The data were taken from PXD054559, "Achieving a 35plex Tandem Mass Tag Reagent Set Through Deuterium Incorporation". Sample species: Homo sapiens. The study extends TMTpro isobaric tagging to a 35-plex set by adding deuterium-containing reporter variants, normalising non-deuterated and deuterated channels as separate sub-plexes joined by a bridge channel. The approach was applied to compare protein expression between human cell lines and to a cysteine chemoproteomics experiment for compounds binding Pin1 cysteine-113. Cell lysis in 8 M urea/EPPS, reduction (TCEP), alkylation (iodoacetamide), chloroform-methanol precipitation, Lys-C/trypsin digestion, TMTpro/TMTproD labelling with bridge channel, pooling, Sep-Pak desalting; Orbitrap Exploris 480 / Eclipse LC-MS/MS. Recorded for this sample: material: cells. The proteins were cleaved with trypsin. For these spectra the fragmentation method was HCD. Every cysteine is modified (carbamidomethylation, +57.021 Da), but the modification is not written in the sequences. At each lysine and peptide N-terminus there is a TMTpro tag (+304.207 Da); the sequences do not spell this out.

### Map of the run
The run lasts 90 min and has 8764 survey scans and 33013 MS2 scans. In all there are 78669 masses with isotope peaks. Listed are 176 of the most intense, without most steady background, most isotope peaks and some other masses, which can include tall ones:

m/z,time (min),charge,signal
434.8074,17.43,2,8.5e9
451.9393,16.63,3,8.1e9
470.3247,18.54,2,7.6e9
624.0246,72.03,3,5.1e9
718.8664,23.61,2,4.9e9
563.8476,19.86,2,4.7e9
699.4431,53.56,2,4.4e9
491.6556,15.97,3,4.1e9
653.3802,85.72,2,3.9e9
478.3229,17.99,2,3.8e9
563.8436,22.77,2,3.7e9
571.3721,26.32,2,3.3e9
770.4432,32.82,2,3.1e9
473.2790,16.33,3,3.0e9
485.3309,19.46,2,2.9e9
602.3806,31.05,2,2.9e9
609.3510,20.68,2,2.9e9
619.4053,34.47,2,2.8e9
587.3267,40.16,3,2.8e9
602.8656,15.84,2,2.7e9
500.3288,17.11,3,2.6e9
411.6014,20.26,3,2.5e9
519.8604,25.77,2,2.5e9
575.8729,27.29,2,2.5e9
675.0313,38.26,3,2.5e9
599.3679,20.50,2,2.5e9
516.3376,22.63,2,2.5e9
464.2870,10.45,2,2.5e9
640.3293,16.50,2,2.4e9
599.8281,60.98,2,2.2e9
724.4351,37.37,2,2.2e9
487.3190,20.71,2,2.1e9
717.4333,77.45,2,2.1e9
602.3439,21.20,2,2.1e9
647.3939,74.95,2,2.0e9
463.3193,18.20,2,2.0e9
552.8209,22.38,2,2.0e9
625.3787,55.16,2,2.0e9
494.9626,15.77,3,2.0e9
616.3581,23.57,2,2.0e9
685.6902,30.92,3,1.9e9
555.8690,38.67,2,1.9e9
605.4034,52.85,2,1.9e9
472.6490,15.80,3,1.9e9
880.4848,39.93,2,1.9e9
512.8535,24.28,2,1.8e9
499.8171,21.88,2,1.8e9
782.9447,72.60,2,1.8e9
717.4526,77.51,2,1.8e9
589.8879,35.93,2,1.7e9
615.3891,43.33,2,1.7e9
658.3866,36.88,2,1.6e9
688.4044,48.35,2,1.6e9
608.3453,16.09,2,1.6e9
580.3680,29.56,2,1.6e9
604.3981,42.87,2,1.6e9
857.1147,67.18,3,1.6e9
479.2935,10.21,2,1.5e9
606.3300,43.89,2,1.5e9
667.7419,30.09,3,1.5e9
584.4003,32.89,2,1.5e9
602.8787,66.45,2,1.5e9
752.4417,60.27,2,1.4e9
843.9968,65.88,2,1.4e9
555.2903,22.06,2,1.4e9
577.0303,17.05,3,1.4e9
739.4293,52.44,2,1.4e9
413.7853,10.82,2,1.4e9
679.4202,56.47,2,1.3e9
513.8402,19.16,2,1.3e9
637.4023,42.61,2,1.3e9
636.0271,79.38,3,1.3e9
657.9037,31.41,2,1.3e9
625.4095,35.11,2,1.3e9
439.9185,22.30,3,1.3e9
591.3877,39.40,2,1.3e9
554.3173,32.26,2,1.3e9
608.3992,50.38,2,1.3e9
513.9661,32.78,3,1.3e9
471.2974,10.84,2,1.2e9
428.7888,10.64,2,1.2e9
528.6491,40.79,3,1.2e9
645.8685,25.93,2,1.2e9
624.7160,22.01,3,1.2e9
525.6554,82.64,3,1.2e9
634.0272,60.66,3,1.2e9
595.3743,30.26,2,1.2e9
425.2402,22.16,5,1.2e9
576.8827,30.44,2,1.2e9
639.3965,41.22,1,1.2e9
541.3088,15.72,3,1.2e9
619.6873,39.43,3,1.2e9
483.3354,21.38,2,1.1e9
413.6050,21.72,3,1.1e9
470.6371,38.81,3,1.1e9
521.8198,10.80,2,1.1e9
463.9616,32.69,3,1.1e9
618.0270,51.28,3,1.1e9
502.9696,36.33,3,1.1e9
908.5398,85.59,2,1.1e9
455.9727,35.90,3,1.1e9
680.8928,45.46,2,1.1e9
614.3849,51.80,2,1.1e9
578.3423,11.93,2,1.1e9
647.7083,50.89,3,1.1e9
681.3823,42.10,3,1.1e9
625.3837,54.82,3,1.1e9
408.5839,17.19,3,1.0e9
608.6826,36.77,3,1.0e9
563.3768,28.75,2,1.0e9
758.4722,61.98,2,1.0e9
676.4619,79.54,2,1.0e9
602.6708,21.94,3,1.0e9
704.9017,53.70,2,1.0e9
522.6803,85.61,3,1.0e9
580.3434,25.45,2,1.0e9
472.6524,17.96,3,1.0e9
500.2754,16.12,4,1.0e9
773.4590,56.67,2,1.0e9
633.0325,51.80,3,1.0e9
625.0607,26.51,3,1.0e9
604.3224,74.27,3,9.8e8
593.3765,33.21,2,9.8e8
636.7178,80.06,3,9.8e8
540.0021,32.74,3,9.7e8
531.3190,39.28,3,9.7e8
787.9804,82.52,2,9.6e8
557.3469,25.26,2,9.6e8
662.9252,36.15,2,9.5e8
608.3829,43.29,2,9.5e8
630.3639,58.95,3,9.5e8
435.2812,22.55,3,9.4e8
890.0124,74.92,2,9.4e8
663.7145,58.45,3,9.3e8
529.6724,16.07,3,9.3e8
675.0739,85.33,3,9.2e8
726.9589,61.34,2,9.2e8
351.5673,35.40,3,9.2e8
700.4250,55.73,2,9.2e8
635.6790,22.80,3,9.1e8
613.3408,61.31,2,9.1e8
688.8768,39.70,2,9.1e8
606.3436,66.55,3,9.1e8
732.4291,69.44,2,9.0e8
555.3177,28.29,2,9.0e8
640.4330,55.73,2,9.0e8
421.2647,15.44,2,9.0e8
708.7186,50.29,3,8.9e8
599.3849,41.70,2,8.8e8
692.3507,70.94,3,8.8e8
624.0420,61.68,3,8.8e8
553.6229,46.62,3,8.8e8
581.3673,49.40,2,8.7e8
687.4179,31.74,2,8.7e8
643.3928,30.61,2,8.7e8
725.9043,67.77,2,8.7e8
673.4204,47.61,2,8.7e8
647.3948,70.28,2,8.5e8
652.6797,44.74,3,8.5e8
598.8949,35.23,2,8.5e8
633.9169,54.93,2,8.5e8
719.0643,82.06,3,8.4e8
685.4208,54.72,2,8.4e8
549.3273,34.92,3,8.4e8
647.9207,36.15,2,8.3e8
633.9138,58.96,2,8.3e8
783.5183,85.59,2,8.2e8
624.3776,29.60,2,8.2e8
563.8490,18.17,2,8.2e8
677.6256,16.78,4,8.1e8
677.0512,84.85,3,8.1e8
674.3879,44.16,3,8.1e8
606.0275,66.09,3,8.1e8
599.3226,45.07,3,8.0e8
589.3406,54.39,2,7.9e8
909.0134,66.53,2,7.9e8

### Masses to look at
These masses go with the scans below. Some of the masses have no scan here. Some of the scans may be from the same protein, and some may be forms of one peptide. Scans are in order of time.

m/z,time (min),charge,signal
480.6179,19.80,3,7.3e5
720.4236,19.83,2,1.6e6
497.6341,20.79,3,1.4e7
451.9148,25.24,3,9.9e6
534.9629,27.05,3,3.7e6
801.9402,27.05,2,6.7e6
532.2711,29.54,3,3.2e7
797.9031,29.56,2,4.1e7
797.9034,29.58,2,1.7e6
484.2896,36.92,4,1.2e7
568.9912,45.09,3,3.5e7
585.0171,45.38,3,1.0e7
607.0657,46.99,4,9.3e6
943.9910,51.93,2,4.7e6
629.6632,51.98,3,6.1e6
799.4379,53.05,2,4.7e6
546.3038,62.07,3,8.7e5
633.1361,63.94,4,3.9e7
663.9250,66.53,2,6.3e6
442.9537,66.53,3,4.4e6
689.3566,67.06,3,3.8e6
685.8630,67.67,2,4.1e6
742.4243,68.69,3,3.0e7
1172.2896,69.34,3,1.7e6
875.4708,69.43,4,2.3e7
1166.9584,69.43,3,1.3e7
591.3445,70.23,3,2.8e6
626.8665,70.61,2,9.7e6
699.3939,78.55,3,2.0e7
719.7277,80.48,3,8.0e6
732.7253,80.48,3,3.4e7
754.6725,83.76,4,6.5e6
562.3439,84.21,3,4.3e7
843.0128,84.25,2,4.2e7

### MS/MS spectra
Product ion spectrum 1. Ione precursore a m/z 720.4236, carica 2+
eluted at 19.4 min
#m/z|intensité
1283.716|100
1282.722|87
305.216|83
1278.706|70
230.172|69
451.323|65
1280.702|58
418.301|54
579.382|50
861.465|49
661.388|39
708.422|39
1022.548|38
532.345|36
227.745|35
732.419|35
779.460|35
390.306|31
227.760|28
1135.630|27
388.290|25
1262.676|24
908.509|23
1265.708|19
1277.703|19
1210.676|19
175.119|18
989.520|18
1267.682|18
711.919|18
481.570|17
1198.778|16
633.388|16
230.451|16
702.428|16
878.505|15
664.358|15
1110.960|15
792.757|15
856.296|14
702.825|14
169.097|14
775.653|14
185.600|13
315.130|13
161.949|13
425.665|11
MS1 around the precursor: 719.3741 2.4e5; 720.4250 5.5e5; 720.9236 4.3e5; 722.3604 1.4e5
Fragment ions:
y1	451.323
y2	579.382
y3	708.422
y4	779.460
y5	908.509
y6	1022.548
b1	418.301
b2	532.345
b3	661.388
b4	732.419
b5	861.465
b6	989.520
a1	390.306
a3	633.388
precursor-NH3^2	711.919
int. NEA	315.130
tag ion	305.216
Sequence: LNEAEQK, probability 99%

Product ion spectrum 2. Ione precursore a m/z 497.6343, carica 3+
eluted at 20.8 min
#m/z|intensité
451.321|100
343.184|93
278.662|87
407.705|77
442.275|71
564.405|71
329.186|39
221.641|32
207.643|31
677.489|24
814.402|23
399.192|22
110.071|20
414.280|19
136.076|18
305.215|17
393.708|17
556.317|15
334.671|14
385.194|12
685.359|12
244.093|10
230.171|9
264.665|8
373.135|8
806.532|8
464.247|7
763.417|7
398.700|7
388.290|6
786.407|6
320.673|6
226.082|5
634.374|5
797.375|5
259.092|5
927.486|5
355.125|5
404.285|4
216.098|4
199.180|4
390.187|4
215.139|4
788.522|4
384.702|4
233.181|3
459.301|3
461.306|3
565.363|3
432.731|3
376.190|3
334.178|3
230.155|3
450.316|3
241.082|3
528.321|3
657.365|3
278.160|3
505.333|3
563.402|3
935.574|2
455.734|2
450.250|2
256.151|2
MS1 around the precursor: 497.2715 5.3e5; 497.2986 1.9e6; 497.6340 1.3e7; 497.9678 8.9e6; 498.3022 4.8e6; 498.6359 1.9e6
Fragment ions:
y1	451.321
y2	564.405
y3	677.489
y4	806.532
y5	935.574
b1	442.275
b1^2	221.641
b2	556.317
b2^2	278.662
b3	685.359
b3^2	343.184
b4	814.402
b4^2	407.705
b5	927.486
b5^2	464.247
y4-H2O	788.522
b3-H2O^2	334.178
b3-NH3^2	334.671
b4-NH3	797.375
b4-H2O^2	398.700
b4-NH3^2	399.192
b5-NH3^2	455.734
a1	414.280
a2	528.321
a3	657.365
a4	786.407
int. NE-CO	216.098
int. NE-H2O	226.082
int. EE-H2O	241.082
int. NE	244.093
int. EE	259.092
int. NEE-H2O	355.125
int. NEE	373.135
imm(H)	110.071
tag ion	305.215
Sequence: HNEELLK, probability 99%

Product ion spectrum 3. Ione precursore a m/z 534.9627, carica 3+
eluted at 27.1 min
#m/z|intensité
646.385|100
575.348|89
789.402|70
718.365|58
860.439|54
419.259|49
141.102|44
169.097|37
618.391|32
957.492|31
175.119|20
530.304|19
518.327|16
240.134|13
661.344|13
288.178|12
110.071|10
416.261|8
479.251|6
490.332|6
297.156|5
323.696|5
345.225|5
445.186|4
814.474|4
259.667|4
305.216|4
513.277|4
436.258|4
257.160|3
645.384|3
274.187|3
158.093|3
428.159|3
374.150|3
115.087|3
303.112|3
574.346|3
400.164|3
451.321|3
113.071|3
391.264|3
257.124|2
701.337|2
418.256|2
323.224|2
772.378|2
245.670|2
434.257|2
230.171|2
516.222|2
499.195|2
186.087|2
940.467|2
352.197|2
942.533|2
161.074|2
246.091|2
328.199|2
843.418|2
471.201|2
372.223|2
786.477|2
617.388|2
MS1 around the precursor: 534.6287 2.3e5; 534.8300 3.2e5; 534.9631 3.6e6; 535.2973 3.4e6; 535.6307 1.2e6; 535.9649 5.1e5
Fragment ions:
y1	175.119
y2	274.187
y3	345.225
y4	416.261
y5	530.304
y6	661.344
y7	718.365
y8	789.402
y9	860.439
y10	957.492
y10^2	479.251
b1	419.259
b2	518.327
b3	575.348
b4	646.385
b6	814.474
b8	942.533
y1-NH3	158.093
y2-NH3	257.160
y3-NH3	328.199
y5-NH3	513.277
y7-NH3	701.337
y8-NH3	772.378
y9-NH3	843.418
y10-NH3	940.467
a1	391.264
a2	490.332
a4	618.391
a6	786.477
int. AP-CO	141.102
int. AP	169.097
int. NA	186.087
int. APA	240.134
int. MN	246.091
int. NAA	257.124
int. GAPA	297.156
int. GMN	303.112
int. AGMN	374.150
tag ion	305.216
Sequence: NVGAPAAGMNAAVR, probability 99%

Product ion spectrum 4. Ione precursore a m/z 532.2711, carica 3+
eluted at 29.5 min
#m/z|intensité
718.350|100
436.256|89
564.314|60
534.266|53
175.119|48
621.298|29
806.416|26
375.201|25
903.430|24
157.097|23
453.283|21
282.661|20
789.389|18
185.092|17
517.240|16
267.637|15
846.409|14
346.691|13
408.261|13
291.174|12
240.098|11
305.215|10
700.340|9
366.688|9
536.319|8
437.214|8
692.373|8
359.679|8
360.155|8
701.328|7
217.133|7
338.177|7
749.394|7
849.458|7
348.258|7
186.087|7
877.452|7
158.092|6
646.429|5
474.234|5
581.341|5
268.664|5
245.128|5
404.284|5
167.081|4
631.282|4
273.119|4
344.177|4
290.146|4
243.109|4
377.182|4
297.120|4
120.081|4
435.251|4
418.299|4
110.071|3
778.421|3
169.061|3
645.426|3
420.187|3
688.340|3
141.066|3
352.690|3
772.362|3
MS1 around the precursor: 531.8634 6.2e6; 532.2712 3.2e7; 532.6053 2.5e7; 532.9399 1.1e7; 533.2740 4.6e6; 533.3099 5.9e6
Fragment ions:
y1	175.119
y2	290.146
y3	437.214
y4	534.266
y4^2	267.637
y5	621.298
y6	718.350
y6^2	359.679
y7	789.389
y8	846.409
y9	903.430
b1	436.256
b2	564.314
b3	692.373
b4	749.394
b5	806.416
b6	877.452
y1-NH3	158.092
y2-NH3	273.119
y3-NH3	420.187
y4-NH3	517.240
y6-H2O	700.340
y6-NH3	701.328
y7-NH3	772.362
a1	408.261
a2	536.319
a5	778.421
a6	849.458
int. PS-CO	157.097
int. PS-H2O	167.081
int. PS	185.092
int. QG	186.087
int. PF-CO	217.133
int. QGG	243.109
int. PF	245.128
int. PFD	360.155
imm(F)	120.081
tag ion	305.215
Sequence: MQQGGAPSPFDR, probability 99%

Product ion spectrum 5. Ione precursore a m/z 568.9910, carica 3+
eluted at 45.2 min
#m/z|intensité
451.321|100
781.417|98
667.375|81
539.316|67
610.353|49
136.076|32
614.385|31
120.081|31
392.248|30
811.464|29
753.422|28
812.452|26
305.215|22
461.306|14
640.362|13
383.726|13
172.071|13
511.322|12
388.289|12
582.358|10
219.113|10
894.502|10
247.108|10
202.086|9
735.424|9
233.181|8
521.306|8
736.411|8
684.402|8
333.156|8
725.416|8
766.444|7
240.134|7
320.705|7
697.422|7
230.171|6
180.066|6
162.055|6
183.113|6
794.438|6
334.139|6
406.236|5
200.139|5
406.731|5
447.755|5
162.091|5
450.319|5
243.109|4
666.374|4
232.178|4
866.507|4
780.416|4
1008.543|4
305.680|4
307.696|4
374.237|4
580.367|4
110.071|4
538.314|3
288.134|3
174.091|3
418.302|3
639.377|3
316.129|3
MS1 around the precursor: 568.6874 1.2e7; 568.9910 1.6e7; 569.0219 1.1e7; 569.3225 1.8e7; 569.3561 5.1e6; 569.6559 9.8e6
Fragment ions:
y1	451.321
y2	614.385
y2^2	307.696
y3	697.422
y4	811.464
y4^2	406.236
b1	392.248
b2	539.316
b3	610.353
b4	667.375
b5	781.417
b6	894.502
b7	1008.543
y4-NH3	794.438
b2-H2O	521.306
a2	511.322
a3	582.358
a4	639.377
a5	753.422
a6	866.507
int. GN	172.071
int. FA	219.113
int. AGN	243.109
int. T[Dehydrated]Y	247.108
imm(F)	120.081
imm(Y)	136.076
tag ion	305.215
Sequence: SFAGNLNT[Dehydrated]YK, probability 90%

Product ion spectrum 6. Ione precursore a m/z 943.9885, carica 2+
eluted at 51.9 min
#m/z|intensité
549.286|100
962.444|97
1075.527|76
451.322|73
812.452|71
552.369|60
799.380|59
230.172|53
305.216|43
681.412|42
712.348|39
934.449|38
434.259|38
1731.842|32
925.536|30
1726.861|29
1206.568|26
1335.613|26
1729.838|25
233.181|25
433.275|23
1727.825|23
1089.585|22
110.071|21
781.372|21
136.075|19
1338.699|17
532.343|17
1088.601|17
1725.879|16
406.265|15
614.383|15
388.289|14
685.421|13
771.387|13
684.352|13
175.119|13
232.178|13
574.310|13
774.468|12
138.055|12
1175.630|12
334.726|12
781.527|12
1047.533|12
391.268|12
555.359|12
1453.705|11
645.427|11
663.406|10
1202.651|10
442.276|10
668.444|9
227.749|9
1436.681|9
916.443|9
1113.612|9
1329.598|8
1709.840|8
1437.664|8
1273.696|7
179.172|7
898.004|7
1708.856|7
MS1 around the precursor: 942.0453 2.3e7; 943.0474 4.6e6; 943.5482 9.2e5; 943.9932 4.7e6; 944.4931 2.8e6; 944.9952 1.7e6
Fragment ions:
y1	451.322
y2	552.369
y3	681.412
y4	812.452
y5	925.536
y6	1088.601
y7	1175.630
y8	1338.699
b1	434.259
b2	549.286
b3	712.348
b4	799.380
b5	962.444
b6	1075.527
b7	1206.568
b8	1335.613
y3-H2O	663.406
b4-H2O	781.372
a1	406.265
a3	684.352
a4	771.387
a5	934.449
a6	1047.533
imm(Y)	136.075
tag ion	305.216
Sequence: EDYSYIMETK, probability 99%

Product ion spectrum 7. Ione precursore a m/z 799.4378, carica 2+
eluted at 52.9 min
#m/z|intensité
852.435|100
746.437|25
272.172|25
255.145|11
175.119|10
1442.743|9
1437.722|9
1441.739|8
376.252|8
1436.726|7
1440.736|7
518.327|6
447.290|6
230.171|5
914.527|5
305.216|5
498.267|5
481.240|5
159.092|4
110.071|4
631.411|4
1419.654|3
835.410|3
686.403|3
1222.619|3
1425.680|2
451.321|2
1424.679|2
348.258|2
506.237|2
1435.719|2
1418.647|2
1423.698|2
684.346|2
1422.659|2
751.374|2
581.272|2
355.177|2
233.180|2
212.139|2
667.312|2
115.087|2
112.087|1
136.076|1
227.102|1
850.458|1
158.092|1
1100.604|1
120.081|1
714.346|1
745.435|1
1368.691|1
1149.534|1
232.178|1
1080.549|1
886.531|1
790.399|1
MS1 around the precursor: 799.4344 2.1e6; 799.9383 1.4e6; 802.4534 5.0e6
Fragment ions:
y1	175.119
y2	272.172
y4	498.267
y5	684.346
y7	852.435
y9	1080.549
y11	1222.619
b1	376.252
b2	447.290
b3	518.327
b4	631.411
b5	746.437
b7	914.527
b8	1100.604
y1-NH3	158.092
y2-NH3	255.145
y4-NH3	481.240
y7-NH3	835.410
a1	348.258
a7	886.531
int. PE	227.102
int. PAW	355.177
int. PAWPE	581.272
imm(R-NH3)	112.087
imm(W)	159.092
tag ion	305.216
Sequence: AAALDPAWPEPR, probability 99%

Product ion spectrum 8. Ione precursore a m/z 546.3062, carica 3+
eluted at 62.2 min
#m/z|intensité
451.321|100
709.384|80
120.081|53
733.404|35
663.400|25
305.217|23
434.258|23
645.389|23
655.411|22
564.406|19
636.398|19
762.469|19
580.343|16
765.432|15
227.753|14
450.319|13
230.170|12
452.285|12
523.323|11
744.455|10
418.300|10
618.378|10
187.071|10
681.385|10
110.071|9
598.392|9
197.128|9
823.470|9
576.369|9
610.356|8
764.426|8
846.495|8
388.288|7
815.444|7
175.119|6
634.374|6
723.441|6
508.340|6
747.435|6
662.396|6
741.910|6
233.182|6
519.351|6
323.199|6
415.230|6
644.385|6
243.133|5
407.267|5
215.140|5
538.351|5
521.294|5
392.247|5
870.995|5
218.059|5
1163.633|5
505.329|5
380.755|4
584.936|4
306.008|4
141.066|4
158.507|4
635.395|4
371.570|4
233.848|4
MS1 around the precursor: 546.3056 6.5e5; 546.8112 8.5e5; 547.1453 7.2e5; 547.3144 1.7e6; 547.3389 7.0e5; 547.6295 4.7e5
Fragment ions:
y1	451.321
y2	598.392
y3	655.411
y4	815.444
b1	452.285
b2	523.323
b3	580.343
b4	709.384
imm(F)	120.081
tag ion	305.217
Sequence: FAGEICGFK, probability 99%

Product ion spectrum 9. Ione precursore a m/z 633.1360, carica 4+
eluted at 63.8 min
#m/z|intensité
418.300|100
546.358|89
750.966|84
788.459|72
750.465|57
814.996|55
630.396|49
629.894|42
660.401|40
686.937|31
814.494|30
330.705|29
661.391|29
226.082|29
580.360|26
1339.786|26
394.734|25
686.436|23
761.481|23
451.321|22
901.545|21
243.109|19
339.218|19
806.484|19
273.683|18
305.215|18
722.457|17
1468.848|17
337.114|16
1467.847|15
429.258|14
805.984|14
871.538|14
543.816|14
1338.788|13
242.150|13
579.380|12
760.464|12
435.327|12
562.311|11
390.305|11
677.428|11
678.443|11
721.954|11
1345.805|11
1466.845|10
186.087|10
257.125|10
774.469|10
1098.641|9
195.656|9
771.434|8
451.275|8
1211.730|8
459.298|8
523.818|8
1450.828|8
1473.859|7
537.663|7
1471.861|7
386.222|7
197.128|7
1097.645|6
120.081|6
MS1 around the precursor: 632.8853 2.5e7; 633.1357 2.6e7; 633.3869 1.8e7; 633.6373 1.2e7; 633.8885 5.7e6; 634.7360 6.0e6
Fragment ions:
y1	451.321
y4	761.481
y5^2	459.298
y6^2	523.818
y7^2	580.360
y8^2	629.894
y9^2	686.436
y10^2	721.954
y11^2	750.465
y12^2	814.494
b1	418.300
b2	546.358
b3	660.401
b4	788.459
b5	901.545
y9-H2O^2	677.428
y12-NH3^2	805.984
b4-NH3	771.434
a1	390.305
a4	760.464
int. QG	186.087
int. QL	242.150
int. QN	243.109
int. QGA	257.125
tag ion	305.215
y8^2 isotope	630.396
y9^2 isotope	686.937
y10^2 isotope	722.457
y11^2 isotope	750.966
y12-NH3^2 isotope	806.484
y12^2 isotope	814.996
Sequence: LQNQLQGAIVIERPNVK as its M+1 isotope, probability 99%

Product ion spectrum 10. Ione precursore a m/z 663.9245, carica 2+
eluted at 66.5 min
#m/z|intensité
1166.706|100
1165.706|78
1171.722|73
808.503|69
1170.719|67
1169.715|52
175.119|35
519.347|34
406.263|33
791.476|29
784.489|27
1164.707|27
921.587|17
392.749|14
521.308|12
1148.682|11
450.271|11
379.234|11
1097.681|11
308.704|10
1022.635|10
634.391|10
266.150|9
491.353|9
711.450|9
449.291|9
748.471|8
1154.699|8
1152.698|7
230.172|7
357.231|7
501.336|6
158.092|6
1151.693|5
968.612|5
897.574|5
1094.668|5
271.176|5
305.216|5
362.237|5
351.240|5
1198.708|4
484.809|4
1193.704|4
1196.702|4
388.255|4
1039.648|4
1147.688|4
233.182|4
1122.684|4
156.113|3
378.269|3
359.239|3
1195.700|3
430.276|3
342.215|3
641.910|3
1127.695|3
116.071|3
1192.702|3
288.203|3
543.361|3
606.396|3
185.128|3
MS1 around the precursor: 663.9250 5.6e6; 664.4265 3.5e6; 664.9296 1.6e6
Fragment ions:
y1	175.119
y2	288.203
y3	359.239
y4	430.276
y5	543.361
y7	711.450
y8	808.503
y9	921.587
b1	406.263
b2	519.347
b5	784.489
b6	897.574
b7	968.612
b8	1039.648
y1-NH3	158.092
y2-NH3	271.176
y3-NH3	342.215
y8-NH3	791.476
b2-H2O	501.336
a1	378.269
a2	491.353
int. PPA	266.150
int. LPPA	379.234
int. PPALA	450.271
int. PPALAA	521.308
tag ion	305.216
Sequence: TLPPALAALR, probability 99%

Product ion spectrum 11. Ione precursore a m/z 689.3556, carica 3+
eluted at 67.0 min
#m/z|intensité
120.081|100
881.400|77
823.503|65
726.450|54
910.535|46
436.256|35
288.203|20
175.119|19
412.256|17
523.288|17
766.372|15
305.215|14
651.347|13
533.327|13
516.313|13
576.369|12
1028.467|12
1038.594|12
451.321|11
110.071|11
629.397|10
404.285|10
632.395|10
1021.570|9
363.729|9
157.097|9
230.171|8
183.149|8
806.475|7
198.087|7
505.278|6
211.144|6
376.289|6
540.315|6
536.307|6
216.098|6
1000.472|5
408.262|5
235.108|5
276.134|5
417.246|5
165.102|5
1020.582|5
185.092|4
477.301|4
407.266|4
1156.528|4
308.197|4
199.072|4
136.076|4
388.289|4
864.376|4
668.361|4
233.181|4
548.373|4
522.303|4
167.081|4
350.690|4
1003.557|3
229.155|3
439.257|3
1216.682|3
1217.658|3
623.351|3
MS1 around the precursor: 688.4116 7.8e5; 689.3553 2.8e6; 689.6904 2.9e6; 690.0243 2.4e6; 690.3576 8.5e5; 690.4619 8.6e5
Fragment ions:
y1	175.119
y2	288.203
y3	417.246
y4	516.313
y5	629.397
y6	726.450
y6^2	363.729
y7	823.503
y7^2	412.256
y8	910.535
y9	1038.594
b1	436.256
b2	523.288
b3	651.347
b4	766.372
b5	881.400
b6	1028.467
b7	1156.528
y7-NH3	806.475
y9-H2O	1020.582
y9-NH3	1021.570
b2-H2O	505.278
b5-NH3	864.376
a1	408.262
a3	623.351
a6	1000.472
int. SP-CO	157.097
int. SP-H2O	167.081
int. PI-CO	183.149
int. SP	185.092
int. SQ-H2O	198.087
int. PI	211.144
int. SQ	216.098
int. FQ	276.134
int. PPI	308.197
int. PPIV	407.266
int. PIVE	439.257
int. PPIVE	536.307
imm(F)	120.081
tag ion	305.215
Sequence: MSQDDFQSPPIVELR, probability 99%

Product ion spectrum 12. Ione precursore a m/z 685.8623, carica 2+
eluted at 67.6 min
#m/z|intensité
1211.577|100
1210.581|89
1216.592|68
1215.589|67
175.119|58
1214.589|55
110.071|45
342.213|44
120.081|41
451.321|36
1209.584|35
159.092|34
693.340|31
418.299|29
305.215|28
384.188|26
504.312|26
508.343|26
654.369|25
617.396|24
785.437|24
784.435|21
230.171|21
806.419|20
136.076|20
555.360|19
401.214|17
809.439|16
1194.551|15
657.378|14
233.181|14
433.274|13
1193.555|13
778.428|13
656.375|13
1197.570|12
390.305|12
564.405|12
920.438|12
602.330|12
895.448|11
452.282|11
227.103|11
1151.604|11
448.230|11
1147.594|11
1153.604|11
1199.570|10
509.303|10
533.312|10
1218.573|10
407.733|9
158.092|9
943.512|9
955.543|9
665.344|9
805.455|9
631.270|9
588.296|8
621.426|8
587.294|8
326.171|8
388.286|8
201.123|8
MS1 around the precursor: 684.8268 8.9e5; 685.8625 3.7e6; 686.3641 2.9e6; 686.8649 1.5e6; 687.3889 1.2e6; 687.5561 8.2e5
Fragment ions:
y1	175.119
y3	401.214
y4	587.294
b1	452.282
b2	509.303
b3	656.375
b4	784.435
y1-NH3	158.092
y3-NH3	384.188
imm(F)	120.081
imm(W)	159.092
tag ion	305.215
Sequence: FGFQWPER, probability 98%

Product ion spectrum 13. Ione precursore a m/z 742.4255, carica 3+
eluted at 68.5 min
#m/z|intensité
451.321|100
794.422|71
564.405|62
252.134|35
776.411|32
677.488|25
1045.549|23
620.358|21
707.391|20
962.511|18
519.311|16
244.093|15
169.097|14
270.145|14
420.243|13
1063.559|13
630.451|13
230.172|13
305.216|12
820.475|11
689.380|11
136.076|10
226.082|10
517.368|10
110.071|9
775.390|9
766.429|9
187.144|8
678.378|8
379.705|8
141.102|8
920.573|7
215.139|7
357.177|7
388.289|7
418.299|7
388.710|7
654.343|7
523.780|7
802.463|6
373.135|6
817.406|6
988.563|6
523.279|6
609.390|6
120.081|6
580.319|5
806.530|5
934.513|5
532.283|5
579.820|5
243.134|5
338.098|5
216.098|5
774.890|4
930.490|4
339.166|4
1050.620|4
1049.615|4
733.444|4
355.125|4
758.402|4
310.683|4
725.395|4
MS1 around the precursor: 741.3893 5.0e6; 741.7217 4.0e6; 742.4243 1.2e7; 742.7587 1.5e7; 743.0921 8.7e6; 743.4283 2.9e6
Fragment ions:
y1	451.321
y3	725.395
b1	418.299
b3	620.358
b4	733.444
b5	820.475
b7	988.563
b5-H2O	802.463
tag ion	305.216
Sequence: LSDLSPAVIAQTNCK, probability 90%

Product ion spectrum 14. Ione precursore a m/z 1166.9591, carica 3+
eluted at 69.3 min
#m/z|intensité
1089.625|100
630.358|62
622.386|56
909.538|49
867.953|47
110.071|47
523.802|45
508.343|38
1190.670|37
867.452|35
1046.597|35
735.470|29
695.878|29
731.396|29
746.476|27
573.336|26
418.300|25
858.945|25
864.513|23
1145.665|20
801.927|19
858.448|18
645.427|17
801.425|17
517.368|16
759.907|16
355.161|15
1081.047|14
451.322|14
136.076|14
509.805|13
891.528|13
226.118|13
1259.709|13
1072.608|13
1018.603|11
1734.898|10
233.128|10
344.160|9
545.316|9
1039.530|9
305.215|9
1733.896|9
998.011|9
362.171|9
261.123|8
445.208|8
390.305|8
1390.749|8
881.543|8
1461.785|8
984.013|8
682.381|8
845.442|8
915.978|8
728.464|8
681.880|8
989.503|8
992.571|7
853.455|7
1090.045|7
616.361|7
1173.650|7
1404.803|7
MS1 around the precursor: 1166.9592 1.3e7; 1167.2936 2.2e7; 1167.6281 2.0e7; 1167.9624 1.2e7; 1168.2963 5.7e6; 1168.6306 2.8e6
Fragment ions:
y1	451.322
y2	508.343
y3	622.386
y4	735.470
y5	864.513
y6	992.571
y7	1089.625
y7^2	545.316
y8	1190.670
y10	1404.803
b1	418.300
b2	517.368
b3	645.427
b4	746.476
b5	909.538
b6	1046.597
b6^2	523.802
b7	1145.665
b7^2	573.336
b8	1259.709
b8^2	630.358
b9	1390.749
b9^2	695.878
b10	1461.785
b10^2	731.396
b11^2	759.907
b13	1733.896
b13^2	867.452
b14^2	915.978
y8-NH3	1173.650
b4-H2O	728.464
b5-H2O	891.528
b12-H2O^2	801.425
b13-H2O^2	858.448
b13-NH3^2	858.945
b16-NH3^2	1039.530
b17-NH3^2	1090.045
a1	390.305
a5	881.543
a6	1018.603
int. PQ	226.118
int. PY-CO	233.128
int. PY	261.123
int. PYT-H2O	344.160
int. PQE	355.161
int. PYT	362.171
imm(H)	110.071
imm(Y)	136.076
tag ion	305.215
b12-H2O^2 isotope	801.927
b13^2 isotope	867.953
b13 isotope	1734.898
Sequence: IVQTYHVNMAGTNPYTTITPQEINGK, probability 99%

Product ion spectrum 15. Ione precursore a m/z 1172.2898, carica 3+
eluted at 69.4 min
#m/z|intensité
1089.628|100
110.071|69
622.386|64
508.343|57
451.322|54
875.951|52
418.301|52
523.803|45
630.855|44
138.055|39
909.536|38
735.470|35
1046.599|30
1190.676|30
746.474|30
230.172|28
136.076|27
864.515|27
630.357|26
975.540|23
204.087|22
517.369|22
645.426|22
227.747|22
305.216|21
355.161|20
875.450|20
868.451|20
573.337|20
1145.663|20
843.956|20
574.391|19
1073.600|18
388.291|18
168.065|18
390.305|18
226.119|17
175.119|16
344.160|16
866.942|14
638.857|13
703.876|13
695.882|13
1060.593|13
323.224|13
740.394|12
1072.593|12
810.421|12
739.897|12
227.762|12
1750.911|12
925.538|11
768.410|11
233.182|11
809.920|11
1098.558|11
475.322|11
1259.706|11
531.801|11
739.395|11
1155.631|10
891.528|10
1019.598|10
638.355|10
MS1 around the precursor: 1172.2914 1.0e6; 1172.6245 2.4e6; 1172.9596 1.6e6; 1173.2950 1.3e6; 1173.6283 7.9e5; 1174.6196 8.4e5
Relative to scan 14, the neutral mass is about 15.99 Da heavier. Recurring here: scan 14's b8^2, y1, y2, y3, y4, y5, y7 and y8. Shifted by that mass, divided by the ion's charge: that scan's b9^2 to 703.876, b10^2 to 739.395, b13^2 to 875.450.
Fragment ions:
y1	451.322
y2	508.343
y3	622.386
y4	735.470
y5	864.515
y7	1089.628
y8	1190.676
b1	418.301
b2	517.369
b3	645.426
b4	746.474
b5	909.536
b6	1046.599
b6^2	523.803
b7	1145.663
b7^2	573.337
b8	1259.706
b8^2	630.357
b9^2	703.876
b10^2	739.395
b13^2	875.450
y6-NH3	975.540
y7-NH3	1072.593
b5-H2O	891.528
b12-NH3^2	809.920
b13-NH3^2	866.942
a1	390.305
int. PQ	226.119
int. AGTN	344.160
int. PQE	355.161
imm(H)	110.071
imm(Y)	136.076
tag ion	305.216
b10^2 isotope	739.897
b10^2 2nd isotope	740.394
b12-NH3^2 isotope	810.421
Sequence: IVQTYHVNM[Oxidation]AGTNPYTTITPQEINGK, probability 99%

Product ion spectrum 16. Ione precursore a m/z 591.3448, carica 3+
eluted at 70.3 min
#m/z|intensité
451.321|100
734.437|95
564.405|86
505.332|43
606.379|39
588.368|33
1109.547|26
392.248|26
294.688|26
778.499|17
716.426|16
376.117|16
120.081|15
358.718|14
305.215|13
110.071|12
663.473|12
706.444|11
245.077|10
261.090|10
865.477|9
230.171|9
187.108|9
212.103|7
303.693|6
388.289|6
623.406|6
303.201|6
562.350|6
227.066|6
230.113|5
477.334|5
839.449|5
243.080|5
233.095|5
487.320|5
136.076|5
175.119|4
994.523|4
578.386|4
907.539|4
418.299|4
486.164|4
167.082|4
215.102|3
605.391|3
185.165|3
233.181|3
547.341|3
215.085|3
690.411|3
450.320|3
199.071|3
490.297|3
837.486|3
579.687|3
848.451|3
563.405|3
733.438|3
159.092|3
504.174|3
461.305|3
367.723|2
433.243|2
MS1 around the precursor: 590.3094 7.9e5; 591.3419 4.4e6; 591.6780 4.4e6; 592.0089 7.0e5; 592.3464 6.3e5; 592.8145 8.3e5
Fragment ions:
y1	451.321
y2	564.405
y3	663.473
y4	778.499
y5	907.539
b1	392.248
b2	505.332
b3	606.379
b4	734.437
b5	865.477
b6	994.523
b7	1109.547
b2-H2O	487.320
b3-H2O	588.368
b4-H2O	716.426
b5-NH3	848.451
a2	477.334
a3	578.386
a4	706.444
a5	837.486
int. DV-CO	187.108
int. TQ-H2O	212.103
int. DV	215.102
int. ED-H2O	227.066
int. TQ	230.113
int. ME-CO	233.095
int. ME-H2O	243.080
int. ED	245.077
int. ME	261.090
int. MED	376.117
int. QMED	504.174
tag ion	305.215
Sequence: SLTQMEDVLK, probability 99%

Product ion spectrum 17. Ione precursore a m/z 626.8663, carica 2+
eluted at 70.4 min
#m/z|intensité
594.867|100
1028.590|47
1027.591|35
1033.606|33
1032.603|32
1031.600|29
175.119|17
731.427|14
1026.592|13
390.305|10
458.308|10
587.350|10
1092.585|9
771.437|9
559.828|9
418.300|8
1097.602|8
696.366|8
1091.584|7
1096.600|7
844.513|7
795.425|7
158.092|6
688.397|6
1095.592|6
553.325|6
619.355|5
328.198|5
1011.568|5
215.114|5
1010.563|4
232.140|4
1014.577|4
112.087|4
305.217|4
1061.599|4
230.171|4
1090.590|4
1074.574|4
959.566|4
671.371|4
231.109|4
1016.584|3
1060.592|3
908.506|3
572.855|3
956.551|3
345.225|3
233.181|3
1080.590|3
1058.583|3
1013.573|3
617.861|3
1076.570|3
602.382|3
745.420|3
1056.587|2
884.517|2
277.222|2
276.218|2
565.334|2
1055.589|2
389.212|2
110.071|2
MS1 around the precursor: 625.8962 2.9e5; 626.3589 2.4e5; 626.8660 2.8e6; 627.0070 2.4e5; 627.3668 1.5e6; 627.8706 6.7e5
Fragment ions:
y1	175.119
y2	232.140
y3	345.225
y4	458.308
y5	587.350
y6	688.397
b1	418.300
b2	565.334
b4	795.425
b5	908.506
y1-NH3	158.092
y2-NH3	215.114
y3-NH3	328.198
y6-NH3	671.371
y7-CH4SO	771.437
b3-CH4SO	602.382
b4-CH4SO	731.427
b5-CH4SO	844.513
a1	390.305
precursor-CH4SO^2	594.867
precursor-H2O^2	617.861
imm(R-NH3)	112.087
tag ion	305.217
Sequence: LM[Oxidation]TEILGR, probability 99%

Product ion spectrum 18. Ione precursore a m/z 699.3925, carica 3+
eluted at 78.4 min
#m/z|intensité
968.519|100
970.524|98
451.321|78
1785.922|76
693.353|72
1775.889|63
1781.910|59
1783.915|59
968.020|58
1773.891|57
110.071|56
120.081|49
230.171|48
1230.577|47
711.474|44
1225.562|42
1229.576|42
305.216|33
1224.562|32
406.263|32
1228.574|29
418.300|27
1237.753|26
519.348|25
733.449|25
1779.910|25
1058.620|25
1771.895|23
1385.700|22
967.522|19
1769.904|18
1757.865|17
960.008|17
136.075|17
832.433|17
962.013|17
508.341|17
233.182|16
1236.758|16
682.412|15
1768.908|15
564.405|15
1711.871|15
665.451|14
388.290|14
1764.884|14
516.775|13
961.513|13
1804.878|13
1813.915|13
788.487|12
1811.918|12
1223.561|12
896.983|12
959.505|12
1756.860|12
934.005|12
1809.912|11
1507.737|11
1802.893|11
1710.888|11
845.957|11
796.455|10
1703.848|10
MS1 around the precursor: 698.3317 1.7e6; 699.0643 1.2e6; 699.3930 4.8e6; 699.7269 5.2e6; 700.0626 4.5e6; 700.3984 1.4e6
Fragment ions:
y1	451.321
y2	564.405
y3	711.474
y6	1058.620
y11^2	845.957
b1	406.263
b2	519.348
b3	682.412
b4	796.455
b9	1385.700
imm(F)	120.081
imm(Y)	136.075
tag ion	305.216
Sequence: TLYNNQPIDFLK + a sodium ion in place of a proton (+21.982 Da) (site open), probability 90%

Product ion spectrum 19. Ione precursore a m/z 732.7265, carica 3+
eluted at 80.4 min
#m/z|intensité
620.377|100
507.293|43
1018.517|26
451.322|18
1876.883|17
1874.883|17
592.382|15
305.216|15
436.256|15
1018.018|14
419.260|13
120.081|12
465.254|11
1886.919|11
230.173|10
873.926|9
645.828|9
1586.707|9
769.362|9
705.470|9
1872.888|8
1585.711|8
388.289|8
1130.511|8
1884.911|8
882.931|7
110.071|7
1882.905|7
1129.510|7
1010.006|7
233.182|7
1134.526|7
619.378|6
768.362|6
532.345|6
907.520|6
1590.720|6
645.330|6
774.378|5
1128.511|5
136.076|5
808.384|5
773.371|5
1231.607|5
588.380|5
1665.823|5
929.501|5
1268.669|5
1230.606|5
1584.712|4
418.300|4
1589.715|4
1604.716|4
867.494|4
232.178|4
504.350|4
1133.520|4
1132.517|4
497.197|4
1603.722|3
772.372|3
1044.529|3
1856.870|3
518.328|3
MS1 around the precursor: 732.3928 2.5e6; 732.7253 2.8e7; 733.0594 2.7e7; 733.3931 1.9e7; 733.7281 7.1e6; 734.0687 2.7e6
Fragment ions:
y1	451.322
y6	929.501
y6^2	465.254
y7	1044.529
y8	1230.606
b1	419.260
b2	532.345
b3	619.378
b5	867.494
a2	504.350
imm(F)	120.081
tag ion	305.216
y8 isotope	1231.607
Sequence: NISFTVWDVGGQDK with a sodium ion in place of a proton (+21.982 Da); the site is not settled, probability 40%

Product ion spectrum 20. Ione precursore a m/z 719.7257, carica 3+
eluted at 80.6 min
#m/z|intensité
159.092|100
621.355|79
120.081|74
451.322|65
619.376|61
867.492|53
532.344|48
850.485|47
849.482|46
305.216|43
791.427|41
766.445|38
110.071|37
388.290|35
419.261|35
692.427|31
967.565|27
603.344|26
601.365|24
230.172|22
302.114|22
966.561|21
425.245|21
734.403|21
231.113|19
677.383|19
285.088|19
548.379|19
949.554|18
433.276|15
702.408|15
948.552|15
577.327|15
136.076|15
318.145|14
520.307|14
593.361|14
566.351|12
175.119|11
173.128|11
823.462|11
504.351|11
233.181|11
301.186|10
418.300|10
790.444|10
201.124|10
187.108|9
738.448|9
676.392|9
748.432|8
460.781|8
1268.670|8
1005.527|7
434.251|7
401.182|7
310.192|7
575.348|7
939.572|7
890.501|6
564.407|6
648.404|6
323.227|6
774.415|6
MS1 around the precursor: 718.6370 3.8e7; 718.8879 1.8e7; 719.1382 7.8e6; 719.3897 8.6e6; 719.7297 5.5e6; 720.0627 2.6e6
Fragment ions:
y1	451.322
y2	566.351
y3	677.383
y4	734.403
y5	791.427
y6	890.501
y7	1005.527
b1	419.261
b2	532.344
b3	619.376
b4	766.445
b5	867.492
b6	966.561
b3-H2O	601.365
b4-H2O	748.432
b5-H2O	849.482
b6-H2O	948.552
a2	504.351
a4	738.448
int. IS-CO	173.128
int. IS	201.124
int. WD	302.114
int. VWD	401.182
imm(F)	120.081
imm(W)	159.092
tag ion	305.216
b5-H2O isotope	850.485
Sequence: NISFTVWDVGGQ[Ammonia-loss]DK, probability 70%

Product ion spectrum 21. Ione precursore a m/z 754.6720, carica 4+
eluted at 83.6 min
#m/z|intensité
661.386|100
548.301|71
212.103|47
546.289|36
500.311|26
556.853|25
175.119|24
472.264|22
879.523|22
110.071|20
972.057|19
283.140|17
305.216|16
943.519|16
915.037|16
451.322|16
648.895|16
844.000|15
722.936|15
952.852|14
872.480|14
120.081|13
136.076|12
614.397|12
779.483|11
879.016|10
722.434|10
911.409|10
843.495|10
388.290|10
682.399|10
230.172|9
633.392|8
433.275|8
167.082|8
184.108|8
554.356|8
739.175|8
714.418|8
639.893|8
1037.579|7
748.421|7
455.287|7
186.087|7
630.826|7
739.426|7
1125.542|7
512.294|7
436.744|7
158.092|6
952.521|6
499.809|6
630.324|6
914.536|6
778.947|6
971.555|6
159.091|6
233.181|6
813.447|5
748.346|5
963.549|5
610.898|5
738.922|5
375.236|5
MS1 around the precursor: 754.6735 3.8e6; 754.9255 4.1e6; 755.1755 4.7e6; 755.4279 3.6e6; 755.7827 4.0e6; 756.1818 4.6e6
Fragment ions:
y1	175.119
y3	375.236
y4	512.294
y6	682.399
y8^2	614.397
y10^2	722.434
y12^2	843.495
y13^2	879.016
y14^2	914.536
y15^2	971.555
b1	433.275
b2	548.301
b3	661.386
b5	872.480
b6	943.519
y1-NH3	158.092
a3	633.392
int. PNA	283.140
imm(H)	110.071
tag ion	305.216
y10^2 isotope	722.936
y12^2 isotope	844.000
Sequence: QDLPNAMNAAEITDKLGLHSLR, probability 99%

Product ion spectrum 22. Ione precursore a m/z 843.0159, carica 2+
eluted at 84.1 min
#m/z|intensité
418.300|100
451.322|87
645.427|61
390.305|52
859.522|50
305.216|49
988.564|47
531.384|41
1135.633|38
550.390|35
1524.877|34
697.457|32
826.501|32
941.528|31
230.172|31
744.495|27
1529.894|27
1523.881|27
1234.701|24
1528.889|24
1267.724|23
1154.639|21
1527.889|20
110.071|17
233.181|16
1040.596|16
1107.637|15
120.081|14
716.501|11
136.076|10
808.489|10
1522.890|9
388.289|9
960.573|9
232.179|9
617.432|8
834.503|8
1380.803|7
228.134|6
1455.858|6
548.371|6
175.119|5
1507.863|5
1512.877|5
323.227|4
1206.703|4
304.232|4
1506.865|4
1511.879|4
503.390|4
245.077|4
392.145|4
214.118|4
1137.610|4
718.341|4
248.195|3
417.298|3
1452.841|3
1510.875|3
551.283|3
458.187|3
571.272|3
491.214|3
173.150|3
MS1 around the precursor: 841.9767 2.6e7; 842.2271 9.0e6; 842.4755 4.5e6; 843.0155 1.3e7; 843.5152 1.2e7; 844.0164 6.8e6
Fragment ions:
y1	451.322
y2	550.390
y3	697.457
y4	826.501
y5	941.528
y6	1040.596
y7	1154.639
y8	1267.724
b1	418.300
b2	531.384
b3	645.427
b4	744.495
b5	859.522
b6	988.564
b7	1135.633
b8	1234.701
y4-H2O	808.489
y7-NH3	1137.610
a1	390.305
a2	503.390
a3	617.432
a4	716.501
a6	960.573
a7	1107.637
a8	1206.703
precursor-NH3^2	834.503
int. NV	214.118
int. LN	228.134
int. DE	245.077
int. DEF	392.145
int. NVDE	458.187
int. VDEF	491.214
imm(F)	120.081
tag ion	305.216
Sequence: ILNVDEFVK, probability 99%

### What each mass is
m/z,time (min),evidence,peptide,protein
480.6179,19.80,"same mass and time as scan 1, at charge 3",LNEAEQK,SMC6
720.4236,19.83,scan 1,LNEAEQK,SMC6
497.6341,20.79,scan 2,HNEELLK,SMC6
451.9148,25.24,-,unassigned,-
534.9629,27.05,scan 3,NVGAPAAGMNAAVR,PFKP (or a close relative)
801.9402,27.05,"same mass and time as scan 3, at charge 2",NVGAPAAGMNAAVR,PFKP (or a close relative)
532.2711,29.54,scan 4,MQQGGAPSPFDR,PFKP
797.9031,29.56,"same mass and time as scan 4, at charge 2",MQQGGAPSPFDR,PFKP
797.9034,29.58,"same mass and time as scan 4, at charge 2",MQQGGAPSPFDR,PFKP
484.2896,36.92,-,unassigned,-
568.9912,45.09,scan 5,SFAGNLNT[Dehydrated]YK,PFKP
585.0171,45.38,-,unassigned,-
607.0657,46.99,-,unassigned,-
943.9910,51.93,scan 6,EDYSYIMETK,SMC6
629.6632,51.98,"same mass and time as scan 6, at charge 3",EDYSYIMETK,SMC6
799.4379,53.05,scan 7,AAALDPAWPEPR,TTC5
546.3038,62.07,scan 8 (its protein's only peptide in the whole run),FAGEICGFK,CLSTN1 (rests on one peptide)
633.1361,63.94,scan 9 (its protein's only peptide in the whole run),LQNQLQGAIVIERPNVK as its M+1 isotope,VPS4B (rests on one peptide)
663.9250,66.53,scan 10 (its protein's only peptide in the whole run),TLPPALAALR,RABGGTA (rests on one peptide)
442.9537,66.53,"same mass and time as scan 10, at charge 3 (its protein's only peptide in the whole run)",TLPPALAALR,RABGGTA (rests on one peptide)
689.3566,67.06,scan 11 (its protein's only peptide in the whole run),MSQDDFQSPPIVELR,ELMO2 (rests on one peptide)
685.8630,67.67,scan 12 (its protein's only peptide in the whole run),FGFQWPER,FZD7 (or a close relative) (rests on one peptide)
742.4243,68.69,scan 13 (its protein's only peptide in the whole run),LSDLSPAVIAQTNCK,DENND5B (rests on one peptide)
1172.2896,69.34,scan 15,IVQTYHVNM[Oxidation]AGTNPYTTITPQEINGK,ACTN1
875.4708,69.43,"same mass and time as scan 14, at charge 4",IVQTYHVNMAGTNPYTTITPQEINGK,ACTN1
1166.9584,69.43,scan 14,IVQTYHVNMAGTNPYTTITPQEINGK,ACTN1
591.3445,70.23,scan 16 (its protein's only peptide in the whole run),SLTQMEDVLK,MIS18A (rests on one peptide)
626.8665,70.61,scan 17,LM[Oxidation]TEILGR,NUDT21
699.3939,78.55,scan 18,TLYNNQPIDFLK + a sodium ion in place of a proton (+21.982 Da) (site open),BLMH
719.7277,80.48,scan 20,NISFTVWDVGGQ[Ammonia-loss]DK (uncertain),"ARF1 (or a close relative), if the peptide is right"
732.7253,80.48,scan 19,"NISFTVWDVGGQDK, carrying a sodium ion in place of a proton (+21.982 Da) at an undetermined site (only a guess)","ARF1 (or a close relative), if the peptide is right"
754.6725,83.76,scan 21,QDLPNAMNAAEITDKLGLHSLR,ARF1 (or a close relative)
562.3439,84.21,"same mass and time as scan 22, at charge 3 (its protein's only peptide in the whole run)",ILNVDEFVK,INTS7 (rests on one peptide)
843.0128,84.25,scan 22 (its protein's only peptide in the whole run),ILNVDEFVK,INTS7 (rests on one peptide)

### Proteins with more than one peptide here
- Scans 1, 2 and 6: 3 peptides of Structural maintenance of chromosomes protein 6 (SMC6, Q96SB8). These scans cover residues 221-230, 318-324 and 698-704 of its 1091 residues.
- Scans 3, 4 and 5: 3 peptides of ATP-dependent 6-phosphofructokinase, platelet type (PFKP, Q01813). These scans cover residues 386-395, 417-430 and 672-683 of its 784 residues. 1 of the peptides could also come from a close relative.